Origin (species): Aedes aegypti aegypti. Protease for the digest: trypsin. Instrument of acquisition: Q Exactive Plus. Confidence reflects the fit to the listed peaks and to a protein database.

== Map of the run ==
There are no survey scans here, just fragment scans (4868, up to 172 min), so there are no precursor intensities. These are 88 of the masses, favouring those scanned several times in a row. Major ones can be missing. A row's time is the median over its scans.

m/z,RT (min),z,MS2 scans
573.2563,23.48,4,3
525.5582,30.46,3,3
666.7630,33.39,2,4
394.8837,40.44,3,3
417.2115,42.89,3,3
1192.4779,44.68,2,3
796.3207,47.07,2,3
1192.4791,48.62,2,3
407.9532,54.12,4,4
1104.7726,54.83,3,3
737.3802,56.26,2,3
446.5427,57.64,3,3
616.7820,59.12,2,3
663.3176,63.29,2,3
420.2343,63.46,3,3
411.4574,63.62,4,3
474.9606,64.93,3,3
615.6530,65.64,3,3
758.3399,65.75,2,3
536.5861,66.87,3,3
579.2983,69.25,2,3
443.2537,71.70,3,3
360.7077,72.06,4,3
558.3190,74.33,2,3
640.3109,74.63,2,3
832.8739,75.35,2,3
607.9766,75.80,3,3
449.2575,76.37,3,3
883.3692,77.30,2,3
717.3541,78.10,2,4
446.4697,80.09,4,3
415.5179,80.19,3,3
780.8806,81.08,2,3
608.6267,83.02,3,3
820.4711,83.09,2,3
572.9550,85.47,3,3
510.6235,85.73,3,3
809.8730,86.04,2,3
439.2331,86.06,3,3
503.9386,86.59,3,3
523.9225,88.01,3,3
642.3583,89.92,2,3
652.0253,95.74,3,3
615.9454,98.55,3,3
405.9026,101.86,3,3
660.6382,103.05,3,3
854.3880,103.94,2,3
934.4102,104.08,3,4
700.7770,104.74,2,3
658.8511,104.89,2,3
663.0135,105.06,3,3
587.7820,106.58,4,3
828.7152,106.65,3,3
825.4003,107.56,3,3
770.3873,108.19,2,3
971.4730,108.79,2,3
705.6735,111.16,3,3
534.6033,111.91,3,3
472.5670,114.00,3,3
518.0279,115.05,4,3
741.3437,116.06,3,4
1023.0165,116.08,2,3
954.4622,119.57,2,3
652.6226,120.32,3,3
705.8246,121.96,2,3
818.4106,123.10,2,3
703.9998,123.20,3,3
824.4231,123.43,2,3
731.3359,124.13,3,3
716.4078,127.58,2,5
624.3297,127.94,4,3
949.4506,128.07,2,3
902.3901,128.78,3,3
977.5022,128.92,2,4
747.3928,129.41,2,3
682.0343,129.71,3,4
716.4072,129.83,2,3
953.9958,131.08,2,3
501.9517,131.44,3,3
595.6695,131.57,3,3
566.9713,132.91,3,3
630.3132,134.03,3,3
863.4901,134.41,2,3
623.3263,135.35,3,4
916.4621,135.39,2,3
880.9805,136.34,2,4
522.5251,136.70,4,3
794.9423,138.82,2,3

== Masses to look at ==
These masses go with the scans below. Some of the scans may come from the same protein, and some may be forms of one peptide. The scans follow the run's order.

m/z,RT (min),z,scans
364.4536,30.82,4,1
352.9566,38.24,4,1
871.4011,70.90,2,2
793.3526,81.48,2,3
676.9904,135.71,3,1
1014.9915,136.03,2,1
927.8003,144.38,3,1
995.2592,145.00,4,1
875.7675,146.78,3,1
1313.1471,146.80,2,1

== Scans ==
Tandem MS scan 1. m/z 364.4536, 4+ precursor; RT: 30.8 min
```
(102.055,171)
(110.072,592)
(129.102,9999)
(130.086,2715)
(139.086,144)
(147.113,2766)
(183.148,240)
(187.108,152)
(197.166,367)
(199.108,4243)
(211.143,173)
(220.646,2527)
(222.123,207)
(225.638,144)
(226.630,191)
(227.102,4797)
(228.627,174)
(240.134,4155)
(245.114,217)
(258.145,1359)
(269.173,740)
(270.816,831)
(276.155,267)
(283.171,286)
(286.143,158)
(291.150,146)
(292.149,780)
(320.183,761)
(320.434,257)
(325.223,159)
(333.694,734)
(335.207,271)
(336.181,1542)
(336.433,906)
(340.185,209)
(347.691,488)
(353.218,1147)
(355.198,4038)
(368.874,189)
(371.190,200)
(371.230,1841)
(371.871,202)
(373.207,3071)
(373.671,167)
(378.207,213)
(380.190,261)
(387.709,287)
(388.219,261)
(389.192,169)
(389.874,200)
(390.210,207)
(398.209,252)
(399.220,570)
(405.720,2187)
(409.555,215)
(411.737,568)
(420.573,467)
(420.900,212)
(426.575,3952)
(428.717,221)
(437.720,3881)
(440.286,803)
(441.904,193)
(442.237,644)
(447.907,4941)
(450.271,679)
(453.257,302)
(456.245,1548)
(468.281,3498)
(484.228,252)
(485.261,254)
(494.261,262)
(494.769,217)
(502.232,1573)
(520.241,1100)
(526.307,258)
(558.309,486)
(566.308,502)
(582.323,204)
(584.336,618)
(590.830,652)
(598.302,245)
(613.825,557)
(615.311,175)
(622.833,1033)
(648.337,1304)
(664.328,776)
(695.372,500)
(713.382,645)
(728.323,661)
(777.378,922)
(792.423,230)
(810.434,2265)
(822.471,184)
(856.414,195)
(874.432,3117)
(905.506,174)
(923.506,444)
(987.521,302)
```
Putative peptide: IPEKIPEKM[Oxidation]PEK (99%)
Annotation: 102.055 is imm E | 129.102 is y1-18 | 130.086 is y1-17 | 147.113 is y1 | 183.148 is a2 | 187.108 is y3^2 | 199.108 is PE-28 internal | 211.143 is b2 | 225.638 is b4-18^2 | 227.102 is PE internal | 258.145 is y2-18 | 276.155 is y2 | 292.149 is y7^3 | 336.181 is y11^4 | 336.433 is y11^4+i | 340.185 is b3 | 353.218 is EKI-18 internal | 355.198 is y3-18 | 371.230 is EKI internal | 373.207 is y3 | 380.190 is y6-18^2 | 389.192 is y6^2 | 405.720 is y7-64^2 | 428.717 is y7-18^2 | 437.720 is y7^2 | 440.286 is a4 | 447.907 is y11^3 | 450.271 is b4-18 | 456.245 is y4-64 | 468.281 is b4 | 485.261 is y8-18^2 | 494.261 is y8^2 | 502.232 is y4-18 | 520.241 is y4 | 526.307 is y9-64^2 | 558.309 is y9^2 | 584.336 is y5-64 | 590.830 is y10-64^2 | 613.825 is y10-18^2 | 622.833 is y10^2 | 648.337 is y5 | 713.382 is y6-64 | 728.323 is PEKM[Oxidation]PE internal | 777.378 is y6 | 810.434 is y7-64 | 856.414 is y7-18 | 874.432 is y7 | 987.521 is y8

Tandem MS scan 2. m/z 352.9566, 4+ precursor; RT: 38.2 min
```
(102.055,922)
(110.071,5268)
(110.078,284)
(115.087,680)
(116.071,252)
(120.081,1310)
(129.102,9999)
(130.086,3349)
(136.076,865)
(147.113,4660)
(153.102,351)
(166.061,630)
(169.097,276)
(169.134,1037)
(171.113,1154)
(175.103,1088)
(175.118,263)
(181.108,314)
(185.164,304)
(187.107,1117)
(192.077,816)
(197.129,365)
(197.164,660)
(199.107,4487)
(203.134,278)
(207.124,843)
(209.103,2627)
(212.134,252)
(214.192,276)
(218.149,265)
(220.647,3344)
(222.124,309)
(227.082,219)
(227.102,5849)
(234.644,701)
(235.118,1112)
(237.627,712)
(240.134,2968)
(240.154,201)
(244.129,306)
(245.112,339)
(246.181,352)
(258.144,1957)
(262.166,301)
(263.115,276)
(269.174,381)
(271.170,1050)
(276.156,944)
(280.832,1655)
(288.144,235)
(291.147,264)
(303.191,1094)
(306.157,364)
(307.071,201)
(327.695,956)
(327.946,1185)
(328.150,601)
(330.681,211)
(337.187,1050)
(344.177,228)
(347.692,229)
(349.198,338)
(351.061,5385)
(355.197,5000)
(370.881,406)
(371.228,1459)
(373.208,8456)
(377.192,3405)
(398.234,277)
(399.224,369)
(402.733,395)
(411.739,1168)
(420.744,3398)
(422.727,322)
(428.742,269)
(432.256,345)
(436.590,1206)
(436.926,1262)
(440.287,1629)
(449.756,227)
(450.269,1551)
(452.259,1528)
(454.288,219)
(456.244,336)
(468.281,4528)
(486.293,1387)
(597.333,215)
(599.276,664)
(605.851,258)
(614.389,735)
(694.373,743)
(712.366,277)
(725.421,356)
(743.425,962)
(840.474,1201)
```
Putative peptide: TPEKIPEKIPEK (99%)
Annotation: 102.055 is imm E | 129.102 is y1-18 | 130.086 is y1-17 | 147.113 is y1 | 171.113 is a2 | 187.107 is y3^2 | 199.107 is b2 | 234.644 is y4-18^2 | 258.144 is y2-18 | 271.170 is y9^4 | 276.156 is y2 | 280.832 is y7^3 | 327.695 is y11^4 | 327.946 is y11^4+i | 328.150 is b3 | 355.197 is y3-18 | 371.228 is EKI internal | 373.208 is y3 | 411.739 is y7-18^2 | 420.744 is y7^2 | 436.590 is y11^3 | 436.926 is y11^3+i | 456.244 is b4 | 468.281 is y4-18 | 486.293 is y4 | 605.851 is y10^2 | 614.389 is y5 | 694.373 is PEKIPE internal | 725.421 is y6-18 | 743.425 is y6 | 840.474 is y7

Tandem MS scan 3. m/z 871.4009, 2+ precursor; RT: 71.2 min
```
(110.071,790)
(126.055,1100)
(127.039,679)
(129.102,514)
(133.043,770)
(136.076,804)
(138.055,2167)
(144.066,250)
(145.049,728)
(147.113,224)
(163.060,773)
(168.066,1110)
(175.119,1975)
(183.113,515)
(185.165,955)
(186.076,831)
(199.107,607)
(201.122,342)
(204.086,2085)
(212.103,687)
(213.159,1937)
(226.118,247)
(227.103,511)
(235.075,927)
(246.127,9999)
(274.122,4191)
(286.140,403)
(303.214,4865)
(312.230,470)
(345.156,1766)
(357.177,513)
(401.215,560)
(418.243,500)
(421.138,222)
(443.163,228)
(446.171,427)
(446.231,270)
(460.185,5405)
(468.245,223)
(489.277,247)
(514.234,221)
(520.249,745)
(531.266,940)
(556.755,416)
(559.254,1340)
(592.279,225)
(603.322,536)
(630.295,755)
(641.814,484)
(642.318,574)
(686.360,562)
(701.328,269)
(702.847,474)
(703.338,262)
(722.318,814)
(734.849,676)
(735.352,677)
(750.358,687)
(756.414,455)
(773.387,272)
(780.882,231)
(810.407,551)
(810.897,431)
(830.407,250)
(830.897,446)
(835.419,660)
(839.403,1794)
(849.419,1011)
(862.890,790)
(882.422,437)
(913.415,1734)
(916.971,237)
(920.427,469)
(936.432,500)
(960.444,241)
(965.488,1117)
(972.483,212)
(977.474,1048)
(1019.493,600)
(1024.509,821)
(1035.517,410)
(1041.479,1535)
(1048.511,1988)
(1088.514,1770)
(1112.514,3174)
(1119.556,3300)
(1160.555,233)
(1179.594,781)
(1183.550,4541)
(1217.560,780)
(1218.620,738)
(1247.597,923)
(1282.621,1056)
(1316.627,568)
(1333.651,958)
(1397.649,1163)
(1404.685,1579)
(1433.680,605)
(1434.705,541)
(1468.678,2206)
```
Putative peptide: C[Carbamidomethyl]IADVAAQYM[Oxidation]NADKR (99%)
Annotation: 133.043 is a1 | 136.076 is imm Y | 175.119 is y1 | 246.127 is a2 | 274.122 is b2 | 286.140 is ADV internal | 303.214 is y2 | 345.156 is b3 | 357.177 is ADVA internal | 401.215 is y3-17 | 418.243 is y3 | 460.185 is b4 | 489.277 is y4 | 556.755 is y9^2 | 559.254 is b5 | 592.279 is y10^2 | 603.322 is y5 | 630.295 is b6 | 641.814 is y11^2 | 642.318 is y11^2+i | 686.360 is y6-64 | 701.328 is b7 | 702.847 is y13-64^2 | 734.849 is y13^2 | 735.352 is y13^2+i | 750.358 is y6 | 839.403 is precursor-64^2 | 849.419 is y7-64 | 862.890 is precursor-17^2 | 913.415 is y7 | 977.474 is y8-64 | 1041.479 is y8 | 1048.511 is y9-64 | 1112.514 is y9 | 1119.556 is y10-64 | 1183.550 is y10 | 1218.620 is y11-64 | 1282.621 is y11 | 1333.651 is y12-64 | 1397.649 is y12 | 1404.685 is y13-64 | 1468.678 is y13

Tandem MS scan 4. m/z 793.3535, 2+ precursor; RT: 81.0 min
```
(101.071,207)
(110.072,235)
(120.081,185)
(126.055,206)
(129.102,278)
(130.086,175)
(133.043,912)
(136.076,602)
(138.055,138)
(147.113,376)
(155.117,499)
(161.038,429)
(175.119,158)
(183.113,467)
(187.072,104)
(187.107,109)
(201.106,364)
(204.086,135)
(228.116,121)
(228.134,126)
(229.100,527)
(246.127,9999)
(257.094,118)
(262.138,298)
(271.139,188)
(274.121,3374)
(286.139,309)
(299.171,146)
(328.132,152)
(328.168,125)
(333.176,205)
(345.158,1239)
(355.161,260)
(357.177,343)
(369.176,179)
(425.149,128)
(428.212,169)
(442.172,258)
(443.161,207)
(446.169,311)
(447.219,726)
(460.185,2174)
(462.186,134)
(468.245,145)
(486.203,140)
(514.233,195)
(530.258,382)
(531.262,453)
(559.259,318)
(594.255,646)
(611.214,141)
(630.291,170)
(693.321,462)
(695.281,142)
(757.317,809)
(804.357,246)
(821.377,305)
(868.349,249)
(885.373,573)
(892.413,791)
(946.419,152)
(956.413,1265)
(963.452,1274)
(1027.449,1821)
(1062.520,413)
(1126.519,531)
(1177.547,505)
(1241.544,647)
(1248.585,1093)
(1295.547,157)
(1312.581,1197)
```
Relative to scan 3, this peptide measures about 156.09 Da lighter. The peaks in common include scan 3's b2, b3, b4, b5 and b6. Moved by the same mass: that scan's y4 to 333.176 (y3 here), y5 to 447.219 (y4 here), y6 to 594.255 (y5 here), y7 to 757.317 (y6 here), y8 to 885.373 (y7 here).
Putative peptide: C[Carbamidomethyl]IADVAAQYM[Oxidation]NADK (99%)
Annotation: 101.071 is imm Q | 129.102 is y1-18 | 130.086 is y1-17 | 133.043 is a1 | 136.076 is imm Y | 147.113 is y1 | 187.072 is AD internal | 246.127 is a2 | 262.138 is y2 | 271.139 is AAQ internal | 274.121 is b2 | 286.139 is ADV internal | 333.176 is y3 | 345.158 is b3 | 357.177 is ADVA internal | 425.149 is YM[Oxidation]N internal | 442.172 is b4-18 | 447.219 is y4 | 460.185 is b4 | 514.233 is y9^2 | 530.258 is y5-64 | 531.262 is a5 | 559.259 is b5 | 594.255 is y5 | 630.291 is b6 | 693.321 is y6-64 | 757.317 is y6 | 821.377 is y7-64 | 868.349 is y7-17 | 885.373 is y7 | 892.413 is y8-64 | 956.413 is y8 | 963.452 is y9-64 | 1027.449 is y9 | 1062.520 is y10-64 | 1126.519 is y10 | 1177.547 is y11-64 | 1241.544 is y11 | 1248.585 is y12-64 | 1295.547 is y12-17 | 1312.581 is y12

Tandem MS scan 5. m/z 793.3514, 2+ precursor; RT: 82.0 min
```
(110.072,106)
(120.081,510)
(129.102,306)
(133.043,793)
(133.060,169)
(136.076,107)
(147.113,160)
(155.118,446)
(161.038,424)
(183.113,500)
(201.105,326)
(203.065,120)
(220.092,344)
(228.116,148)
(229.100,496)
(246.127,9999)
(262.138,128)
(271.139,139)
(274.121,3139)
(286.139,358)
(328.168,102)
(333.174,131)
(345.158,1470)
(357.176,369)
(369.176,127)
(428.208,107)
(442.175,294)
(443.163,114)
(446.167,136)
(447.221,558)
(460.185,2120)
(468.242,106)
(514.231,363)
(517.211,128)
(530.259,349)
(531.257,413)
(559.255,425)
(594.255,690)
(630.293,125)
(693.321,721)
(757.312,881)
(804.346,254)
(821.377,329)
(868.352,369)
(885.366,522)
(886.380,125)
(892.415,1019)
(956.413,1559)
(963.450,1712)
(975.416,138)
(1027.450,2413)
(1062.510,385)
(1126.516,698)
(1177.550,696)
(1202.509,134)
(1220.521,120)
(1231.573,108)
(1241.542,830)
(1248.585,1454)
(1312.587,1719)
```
Same precursor as scan 4. Shared peaks include that scan's y6, y7, y8, y9, y9^2, y10, y11 and y12.
Putative peptide: C[Carbamidomethyl]IADVAAQYM[Oxidation]NADK (99%)
Annotation: 129.102 is y1-18 | 133.043 is a1 | 136.076 is imm Y | 147.113 is y1 | 246.127 is a2 | 262.138 is y2 | 271.139 is AAQ internal | 274.121 is b2 | 286.139 is ADV internal | 333.174 is y3 | 345.158 is b3 | 357.176 is ADVA internal | 442.175 is b4-18 | 447.221 is y4 | 460.185 is b4 | 514.231 is y9^2 | 530.259 is y5-64 | 531.257 is a5 | 559.255 is b5 | 594.255 is y5 | 630.293 is b6 | 693.321 is y6-64 | 757.312 is y6 | 821.377 is y7-64 | 868.352 is y7-17 | 885.366 is y7 | 892.415 is y8-64 | 956.413 is y8 | 963.450 is y9-64 | 975.416 is b9-17 | 1027.450 is y9 | 1126.516 is y10 | 1177.550 is y11-64 | 1241.542 is y11 | 1248.585 is y12-64 | 1312.587 is y12

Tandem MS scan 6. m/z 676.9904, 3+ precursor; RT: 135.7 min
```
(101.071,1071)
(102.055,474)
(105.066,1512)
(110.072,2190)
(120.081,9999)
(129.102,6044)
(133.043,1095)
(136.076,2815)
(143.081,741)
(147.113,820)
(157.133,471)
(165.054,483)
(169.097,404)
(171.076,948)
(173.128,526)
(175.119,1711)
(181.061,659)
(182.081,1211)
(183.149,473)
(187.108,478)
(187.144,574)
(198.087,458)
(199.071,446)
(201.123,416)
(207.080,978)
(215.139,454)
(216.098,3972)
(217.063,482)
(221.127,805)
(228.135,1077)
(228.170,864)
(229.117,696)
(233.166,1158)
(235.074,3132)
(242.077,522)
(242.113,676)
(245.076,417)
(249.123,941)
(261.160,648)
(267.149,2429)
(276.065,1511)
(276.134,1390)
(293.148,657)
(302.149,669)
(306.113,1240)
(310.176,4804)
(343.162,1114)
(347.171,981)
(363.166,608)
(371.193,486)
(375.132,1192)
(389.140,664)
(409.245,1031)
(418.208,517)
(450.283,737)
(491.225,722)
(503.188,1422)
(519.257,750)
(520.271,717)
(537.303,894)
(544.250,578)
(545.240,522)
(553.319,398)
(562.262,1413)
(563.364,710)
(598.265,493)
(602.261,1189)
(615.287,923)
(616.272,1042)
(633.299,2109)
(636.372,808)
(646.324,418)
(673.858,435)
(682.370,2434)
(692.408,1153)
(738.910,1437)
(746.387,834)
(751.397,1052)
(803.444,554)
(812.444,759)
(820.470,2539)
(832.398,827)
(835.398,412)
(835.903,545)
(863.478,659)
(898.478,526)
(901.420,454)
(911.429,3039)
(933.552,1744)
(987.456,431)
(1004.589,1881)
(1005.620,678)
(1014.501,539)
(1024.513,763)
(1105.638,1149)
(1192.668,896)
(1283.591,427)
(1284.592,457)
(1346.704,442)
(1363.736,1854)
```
Putative peptide: SQFQAALDGSLC[Carbamidomethyl]DVQVKY (90%)
Annotation: 101.071 is imm Q | 120.081 is imm F | 133.043 is imm C(cam) | 136.076 is imm Y | 182.081 is y1 | 198.087 is b2-18 | 199.071 is b2-17 | 216.098 is b2 | 293.148 is y2-17 | 310.176 is y2 | 343.162 is DVQ internal | 347.171 is FQA internal | 363.166 is b3 | 371.193 is AALD internal | 375.132 is C[Carbamidomethyl]DV internal | 409.245 is y3 | 418.208 is FQAA internal | 491.225 is b4 | 503.188 is C[Carbamidomethyl]DVQ internal | 520.271 is y4-17 | 537.303 is y4 | 544.250 is b5-18 | 545.240 is b5-17 | 562.262 is b5 | 615.287 is b6-18 | 616.272 is b6-17 | 633.299 is b6 | 636.372 is y5 | 746.387 is b7 | 751.397 is y6 | 911.429 is y7 | 987.456 is b10-18 | 1024.513 is y8 | 1283.591 is y11 | 1284.592 is y11+i

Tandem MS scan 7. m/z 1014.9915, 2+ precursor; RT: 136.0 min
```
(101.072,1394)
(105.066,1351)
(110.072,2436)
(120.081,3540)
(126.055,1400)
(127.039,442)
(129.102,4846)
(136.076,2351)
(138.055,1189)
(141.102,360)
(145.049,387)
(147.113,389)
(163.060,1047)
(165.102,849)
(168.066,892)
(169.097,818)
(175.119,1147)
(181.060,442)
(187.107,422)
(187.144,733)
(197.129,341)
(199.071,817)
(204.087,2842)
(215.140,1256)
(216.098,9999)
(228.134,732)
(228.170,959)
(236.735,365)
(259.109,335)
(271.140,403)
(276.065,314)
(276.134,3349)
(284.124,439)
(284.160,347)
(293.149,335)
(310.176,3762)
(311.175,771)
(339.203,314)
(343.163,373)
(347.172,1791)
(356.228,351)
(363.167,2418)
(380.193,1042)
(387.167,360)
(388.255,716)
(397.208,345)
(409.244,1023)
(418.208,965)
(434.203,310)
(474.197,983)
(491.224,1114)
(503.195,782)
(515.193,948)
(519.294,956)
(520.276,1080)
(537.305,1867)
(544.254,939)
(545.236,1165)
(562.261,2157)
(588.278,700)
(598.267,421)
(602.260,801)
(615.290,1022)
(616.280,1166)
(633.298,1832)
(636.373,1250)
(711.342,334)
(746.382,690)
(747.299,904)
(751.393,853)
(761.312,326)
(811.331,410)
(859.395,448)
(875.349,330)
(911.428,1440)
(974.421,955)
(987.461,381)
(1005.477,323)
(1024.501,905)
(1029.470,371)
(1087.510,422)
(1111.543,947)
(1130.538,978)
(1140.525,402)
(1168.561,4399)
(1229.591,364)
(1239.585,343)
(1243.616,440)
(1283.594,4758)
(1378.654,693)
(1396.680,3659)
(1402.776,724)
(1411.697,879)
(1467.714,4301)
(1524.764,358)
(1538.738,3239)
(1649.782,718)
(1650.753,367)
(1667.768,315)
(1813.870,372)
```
The same neutral mass as scan 6, at another charge and at about the same time. Shared peaks include that scan's b7, y2, y3, y4, y5, y6, y7 and y11.
Putative peptide: SQFQAALDGSLC[Carbamidomethyl]DVQVKY (99%)
Annotation: 101.072 is imm Q | 120.081 is imm F | 136.076 is imm Y | 199.071 is b2-17 | 216.098 is b2 | 228.134 is VQ internal | 228.170 is VK internal | 271.140 is QAA internal | 276.065 is C[Carbamidomethyl]D internal | 276.134 is QF internal | 293.149 is y2-17 | 310.176 is y2 | 343.163 is DVQ internal | 347.172 is FQA internal | 356.228 is QVK internal | 363.167 is b3 | 409.244 is y3 | 418.208 is FQAA internal | 474.197 is b4-17 | 491.224 is b4 | 503.195 is C[Carbamidomethyl]DVQ internal | 519.294 is y4-18 | 520.276 is y4-17 | 537.305 is y4 | 544.254 is b5-18 | 545.236 is b5-17 | 562.261 is b5 | 615.290 is b6-18 | 633.298 is b6 | 636.373 is y5 | 746.382 is b7 | 751.393 is y6 | 911.428 is y7 | 987.461 is b10-18 | 1111.543 is y9 | 1168.561 is y10 | 1283.594 is y11 | 1378.654 is y12-18 | 1396.680 is y12 | 1467.714 is y13 | 1538.738 is y14 | 1649.782 is y15-17 | 1813.870 is y16

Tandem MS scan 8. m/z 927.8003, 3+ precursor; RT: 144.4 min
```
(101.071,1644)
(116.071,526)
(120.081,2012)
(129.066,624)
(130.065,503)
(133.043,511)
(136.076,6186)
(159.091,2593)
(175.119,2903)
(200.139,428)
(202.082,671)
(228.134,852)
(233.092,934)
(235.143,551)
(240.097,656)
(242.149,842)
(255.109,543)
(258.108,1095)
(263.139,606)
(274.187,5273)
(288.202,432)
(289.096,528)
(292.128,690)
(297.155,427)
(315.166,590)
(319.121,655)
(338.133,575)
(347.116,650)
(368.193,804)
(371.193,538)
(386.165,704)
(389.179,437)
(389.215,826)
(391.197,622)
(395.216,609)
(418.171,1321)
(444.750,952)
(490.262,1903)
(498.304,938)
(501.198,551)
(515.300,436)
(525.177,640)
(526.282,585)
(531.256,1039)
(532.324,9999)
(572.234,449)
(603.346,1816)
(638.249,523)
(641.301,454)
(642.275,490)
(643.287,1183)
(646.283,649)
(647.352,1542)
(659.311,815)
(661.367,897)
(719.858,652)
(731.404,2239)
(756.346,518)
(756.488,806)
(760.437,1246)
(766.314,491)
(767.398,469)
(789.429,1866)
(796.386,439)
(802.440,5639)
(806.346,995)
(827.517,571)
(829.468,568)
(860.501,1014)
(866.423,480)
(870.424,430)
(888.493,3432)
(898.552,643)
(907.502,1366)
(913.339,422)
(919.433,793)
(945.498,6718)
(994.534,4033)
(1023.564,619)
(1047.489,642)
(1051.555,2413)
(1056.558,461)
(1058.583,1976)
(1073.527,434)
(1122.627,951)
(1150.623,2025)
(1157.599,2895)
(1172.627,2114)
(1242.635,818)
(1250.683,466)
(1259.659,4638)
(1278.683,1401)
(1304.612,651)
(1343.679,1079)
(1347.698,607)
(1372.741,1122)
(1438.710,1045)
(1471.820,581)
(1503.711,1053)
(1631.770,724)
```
Putative peptide: RELVYQVYVQC[Carbamidomethyl]WYSFLDPFLR (99%)
Annotation: 101.071 is imm Q | 120.081 is imm F | 133.043 is imm C(cam) | 136.076 is imm Y | 159.091 is imm W | 175.119 is y1 | 200.139 is QV-28 internal | 228.134 is QV internal | 235.143 is VY-28 internal | 263.139 is VY internal | 288.202 is y2 | 289.096 is QC[Carbamidomethyl] internal | 292.128 is YQ internal | 319.121 is C[Carbamidomethyl]W-28 internal | 347.116 is C[Carbamidomethyl]W internal | 391.197 is VYQ internal | 395.216 is b6^2 | 444.750 is b7^2 | 498.304 is b4 | 515.300 is y4-17 | 526.282 is b8^2 | 532.324 is y4 | 647.352 is y5 | 661.367 is b5 | 719.858 is b11^2 | 760.437 is y6 | 789.429 is b6 | 860.501 is a7 | 888.493 is b7 | 907.502 is y7 | 994.534 is y8 | 1023.564 is a8 | 1051.555 is b8 | 1122.627 is a9 | 1150.623 is b9 | 1157.599 is y9 | 1250.683 is a10 | 1278.683 is b10 | 1343.679 is y10 | 1438.710 is b11 | 1503.711 is y11 | 1631.770 is y12

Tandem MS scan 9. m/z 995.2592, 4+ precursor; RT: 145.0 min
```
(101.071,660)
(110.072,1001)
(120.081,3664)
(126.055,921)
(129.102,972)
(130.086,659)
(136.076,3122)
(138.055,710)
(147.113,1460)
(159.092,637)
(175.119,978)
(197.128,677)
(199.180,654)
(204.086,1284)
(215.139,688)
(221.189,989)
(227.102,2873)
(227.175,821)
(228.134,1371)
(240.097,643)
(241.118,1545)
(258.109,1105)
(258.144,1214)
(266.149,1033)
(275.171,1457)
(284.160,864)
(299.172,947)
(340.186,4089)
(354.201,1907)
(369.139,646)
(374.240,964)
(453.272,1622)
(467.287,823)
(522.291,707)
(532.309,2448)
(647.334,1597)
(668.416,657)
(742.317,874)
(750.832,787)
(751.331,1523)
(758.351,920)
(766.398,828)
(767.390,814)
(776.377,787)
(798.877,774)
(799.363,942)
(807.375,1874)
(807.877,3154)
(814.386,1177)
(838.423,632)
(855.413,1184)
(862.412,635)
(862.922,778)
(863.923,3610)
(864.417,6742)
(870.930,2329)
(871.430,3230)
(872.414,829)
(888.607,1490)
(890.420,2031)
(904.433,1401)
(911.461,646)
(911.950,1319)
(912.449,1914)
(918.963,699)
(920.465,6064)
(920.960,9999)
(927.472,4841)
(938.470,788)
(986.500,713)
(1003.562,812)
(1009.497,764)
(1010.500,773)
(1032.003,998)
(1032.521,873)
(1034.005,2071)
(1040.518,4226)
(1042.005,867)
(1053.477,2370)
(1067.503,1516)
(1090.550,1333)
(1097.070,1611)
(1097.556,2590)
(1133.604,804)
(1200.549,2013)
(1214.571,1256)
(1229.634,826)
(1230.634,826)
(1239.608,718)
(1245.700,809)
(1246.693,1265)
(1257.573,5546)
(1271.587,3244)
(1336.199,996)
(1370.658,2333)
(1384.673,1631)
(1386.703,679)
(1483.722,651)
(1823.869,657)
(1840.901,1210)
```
Putative peptide: QEEVVHSPDHVEEIIIPELLSTLIGFYNEDGTVQK (90%)
Annotation: 101.071 is a1 | 110.072 is imm H | 120.081 is imm F | 129.102 is y1-18 | 130.086 is y1-17 | 136.076 is imm Y | 147.113 is y1 | 240.097 is b2-18 | 258.109 is b2 | 258.144 is y2-17 | 275.171 is y2 | 340.186 is IPE internal | 369.139 is b3-18 | 374.240 is y3 | 453.272 is IIPE internal | 532.309 is y5 | 647.334 is y6 | 776.377 is y7 | 862.412 is b15-18^2 | 871.430 is b15^2 | 872.414 is y8-18 | 890.420 is y8 | 918.963 is b16-18^2 | 1032.003 is b18-18^2 | 1053.477 is y9 | 1097.556 is b19^2 | 1200.549 is y10 | 1257.573 is b11 | 1370.658 is y12

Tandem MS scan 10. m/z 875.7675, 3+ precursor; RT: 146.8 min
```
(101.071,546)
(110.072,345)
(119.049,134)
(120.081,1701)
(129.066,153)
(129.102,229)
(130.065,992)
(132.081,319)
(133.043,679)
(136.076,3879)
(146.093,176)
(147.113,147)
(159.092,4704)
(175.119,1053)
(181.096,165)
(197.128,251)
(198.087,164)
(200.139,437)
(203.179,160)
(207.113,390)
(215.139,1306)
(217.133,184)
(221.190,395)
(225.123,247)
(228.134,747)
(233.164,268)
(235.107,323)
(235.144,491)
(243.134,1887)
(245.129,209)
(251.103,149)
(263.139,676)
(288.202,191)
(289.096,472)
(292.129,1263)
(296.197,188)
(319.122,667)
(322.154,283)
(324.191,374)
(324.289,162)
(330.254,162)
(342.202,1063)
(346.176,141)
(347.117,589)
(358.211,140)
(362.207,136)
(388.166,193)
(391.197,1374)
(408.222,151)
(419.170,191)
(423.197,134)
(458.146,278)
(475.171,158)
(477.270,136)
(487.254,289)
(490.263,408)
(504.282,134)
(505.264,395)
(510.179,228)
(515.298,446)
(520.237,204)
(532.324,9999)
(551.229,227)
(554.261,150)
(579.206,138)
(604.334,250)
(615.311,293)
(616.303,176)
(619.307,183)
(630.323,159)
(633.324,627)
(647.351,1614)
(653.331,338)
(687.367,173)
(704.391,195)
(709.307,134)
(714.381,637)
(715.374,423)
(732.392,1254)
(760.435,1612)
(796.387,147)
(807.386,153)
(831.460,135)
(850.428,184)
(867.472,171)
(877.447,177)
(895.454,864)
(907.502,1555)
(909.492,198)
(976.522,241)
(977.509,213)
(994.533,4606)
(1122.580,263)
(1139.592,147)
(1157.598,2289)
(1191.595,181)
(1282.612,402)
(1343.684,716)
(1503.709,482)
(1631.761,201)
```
Relative to scan 8, this peptide measures about 156.10 Da lighter. The peaks in common include that scan's y2, y4, y5, y6, y7, y9, y10 and y11. Shifted by that mass: scan 8's b4 to 342.202 (b3 here), b5 to 505.264 (b4 here), b6 to 633.324 (b5 here), b7 to 732.392 (b6 here), b8 to 895.454 (b7 here).
Putative peptide: ELVYQVYVQC[Carbamidomethyl]WYSFLDPFLR (99%)
Annotation: 101.071 is imm Q | 120.081 is imm F | 133.043 is imm C(cam) | 136.076 is imm Y | 159.092 is imm W | 175.119 is y1 | 200.139 is QV-28 internal | 207.113 is SF-28 internal | 215.139 is a2 | 217.133 is PF-28 internal | 225.123 is b2-18 | 228.134 is QV internal | 235.107 is SF internal | 235.144 is VY-28 internal | 243.134 is b2 | 245.129 is PF internal | 251.103 is YS internal | 263.139 is VY internal | 288.202 is y2 | 289.096 is QC[Carbamidomethyl] internal | 292.129 is YQ internal | 319.122 is C[Carbamidomethyl]W-28 internal | 324.191 is b3-18 | 342.202 is b3 | 347.117 is C[Carbamidomethyl]W internal | 358.211 is PFL internal | 362.207 is VYV internal | 388.166 is VQC[Carbamidomethyl] internal | 391.197 is VYQ internal | 477.270 is a4 | 487.254 is b4-18 | 490.263 is VYQV internal | 504.282 is LVYQ internal | 505.264 is b4 | 510.179 is C[Carbamidomethyl]WY internal | 515.298 is y4-17 | 532.324 is y4 | 551.229 is YVQC[Carbamidomethyl] internal | 554.261 is YQVY internal | 615.311 is b5-18 | 616.303 is b5-17 | 630.323 is y5-17 | 633.324 is b5 | 647.351 is y5 | 714.381 is b6-18 | 732.392 is b6 | 760.435 is y6 | 807.386 is y12-18^2 | 877.447 is b7-18 | 895.454 is b7 | 907.502 is y7 | 994.533 is b8 | 1122.580 is b9 | 1139.592 is y9-18 | 1157.598 is y9 | 1282.612 is b10 | 1343.684 is y10 | 1503.709 is y11 | 1631.761 is b12

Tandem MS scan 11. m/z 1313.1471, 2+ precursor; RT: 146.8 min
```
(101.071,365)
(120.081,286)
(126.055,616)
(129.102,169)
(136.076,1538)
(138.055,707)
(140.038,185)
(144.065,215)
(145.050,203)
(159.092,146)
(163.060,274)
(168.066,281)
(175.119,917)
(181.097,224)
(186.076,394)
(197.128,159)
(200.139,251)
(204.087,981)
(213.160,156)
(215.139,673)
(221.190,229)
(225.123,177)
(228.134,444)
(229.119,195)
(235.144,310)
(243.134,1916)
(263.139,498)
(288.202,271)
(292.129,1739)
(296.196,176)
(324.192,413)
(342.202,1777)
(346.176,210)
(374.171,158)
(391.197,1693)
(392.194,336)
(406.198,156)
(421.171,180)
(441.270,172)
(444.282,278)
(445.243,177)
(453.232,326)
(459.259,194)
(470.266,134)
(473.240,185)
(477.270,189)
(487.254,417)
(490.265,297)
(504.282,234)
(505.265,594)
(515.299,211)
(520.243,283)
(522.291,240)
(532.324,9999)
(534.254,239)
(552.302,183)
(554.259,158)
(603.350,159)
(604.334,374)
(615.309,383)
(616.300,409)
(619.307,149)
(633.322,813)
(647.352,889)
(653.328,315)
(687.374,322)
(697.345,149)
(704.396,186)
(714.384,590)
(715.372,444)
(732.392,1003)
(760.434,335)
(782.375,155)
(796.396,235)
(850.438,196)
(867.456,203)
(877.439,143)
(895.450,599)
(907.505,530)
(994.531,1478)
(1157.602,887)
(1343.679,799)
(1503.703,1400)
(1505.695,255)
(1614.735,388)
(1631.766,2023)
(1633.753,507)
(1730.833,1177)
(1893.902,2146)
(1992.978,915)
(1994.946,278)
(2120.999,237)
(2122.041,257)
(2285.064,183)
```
The same neutral mass as scan 10, in a different charge state and at about the same time. Shared peaks include scan 10's y2, y4, y5, y6, y7, y9, y10 and y11.
Putative peptide: ELVYQVYVQC[Carbamidomethyl]WYSFLDPFLR (99%)
Annotation: 101.071 is imm Q | 120.081 is imm F | 136.076 is imm Y | 159.092 is imm W | 175.119 is y1 | 200.139 is QV-28 internal | 213.160 is LV internal | 215.139 is a2 | 225.123 is b2-18 | 228.134 is QV internal | 229.119 is LD internal | 235.144 is VY-28 internal | 243.134 is b2 | 263.139 is VY internal | 288.202 is y2 | 292.129 is YQ internal | 324.192 is b3-18 | 342.202 is b3 | 391.197 is VYQ internal | 473.240 is FLDP internal | 477.270 is a4 | 487.254 is b4-18 | 490.265 is VYQV internal | 504.282 is LVYQ internal | 505.265 is b4 | 515.299 is y4-17 | 532.324 is y4 | 554.259 is YQVY internal | 615.309 is b5-18 | 616.300 is b5-17 | 633.322 is b5 | 647.352 is y5 | 704.396 is a6 | 714.384 is b6-18 | 715.372 is b6-17 | 732.392 is b6 | 760.434 is y6 | 867.456 is a7 | 877.439 is b7-18 | 895.450 is b7 | 907.505 is y7 | 994.531 is b8 | 1157.602 is y9 | 1343.679 is y10 | 1503.703 is y11 | 1614.735 is b12-17 | 1631.766 is b12 | 1730.833 is y13 | 1893.902 is y14 | 1992.978 is y15

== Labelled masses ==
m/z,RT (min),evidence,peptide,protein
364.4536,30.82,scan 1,IPEKIPEKM[Oxidation]PEK,AAEL005940-PA (Q178D8)
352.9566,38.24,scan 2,TPEKIPEKIPEK,AAEL005940-PA (Q178D8)
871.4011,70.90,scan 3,C[Carbamidomethyl]IADVAAQYM[Oxidation]NADKR,Uncharacterized protein (A0A903UIC5)
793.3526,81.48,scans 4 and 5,C[Carbamidomethyl]IADVAAQYM[Oxidation]NADK,Uncharacterized protein (A0A903UIC5)
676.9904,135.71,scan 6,SQFQAALDGSLC[Carbamidomethyl]DVQVKY,Uncharacterized protein (A0A903UIC5)
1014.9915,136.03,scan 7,SQFQAALDGSLC[Carbamidomethyl]DVQVKY,Uncharacterized protein (A0A903UIC5)
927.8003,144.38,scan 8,RELVYQVYVQC[Carbamidomethyl]WYSFLDPFLR,Uncharacterized protein (A0A903UIC5)
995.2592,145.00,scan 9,QEEVVHSPDHVEEIIIPELLSTLIGFYNEDGTVQK,AAEL005940-PA (Q178D8)
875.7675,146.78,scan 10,ELVYQVYVQC[Carbamidomethyl]WYSFLDPFLR,Uncharacterized protein (A0A903UIC5)
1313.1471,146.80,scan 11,ELVYQVYVQC[Carbamidomethyl]WYSFLDPFLR,Uncharacterized protein (A0A903UIC5)

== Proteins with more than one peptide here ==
- Scans 1, 2 and 9: 3 peptides of AAEL005940-PA (AaeL_AAEL005940, Q178D8). These scans cover residues 74-108 and 143-158 of its 954 residues.
- Scans 3, 4, 5, 6, 7, 8, 10 and 11: 5 peptides of Uncharacterized protein (5565525, A0A903UIC5). These scans cover residues 226-278 of its 278 residues.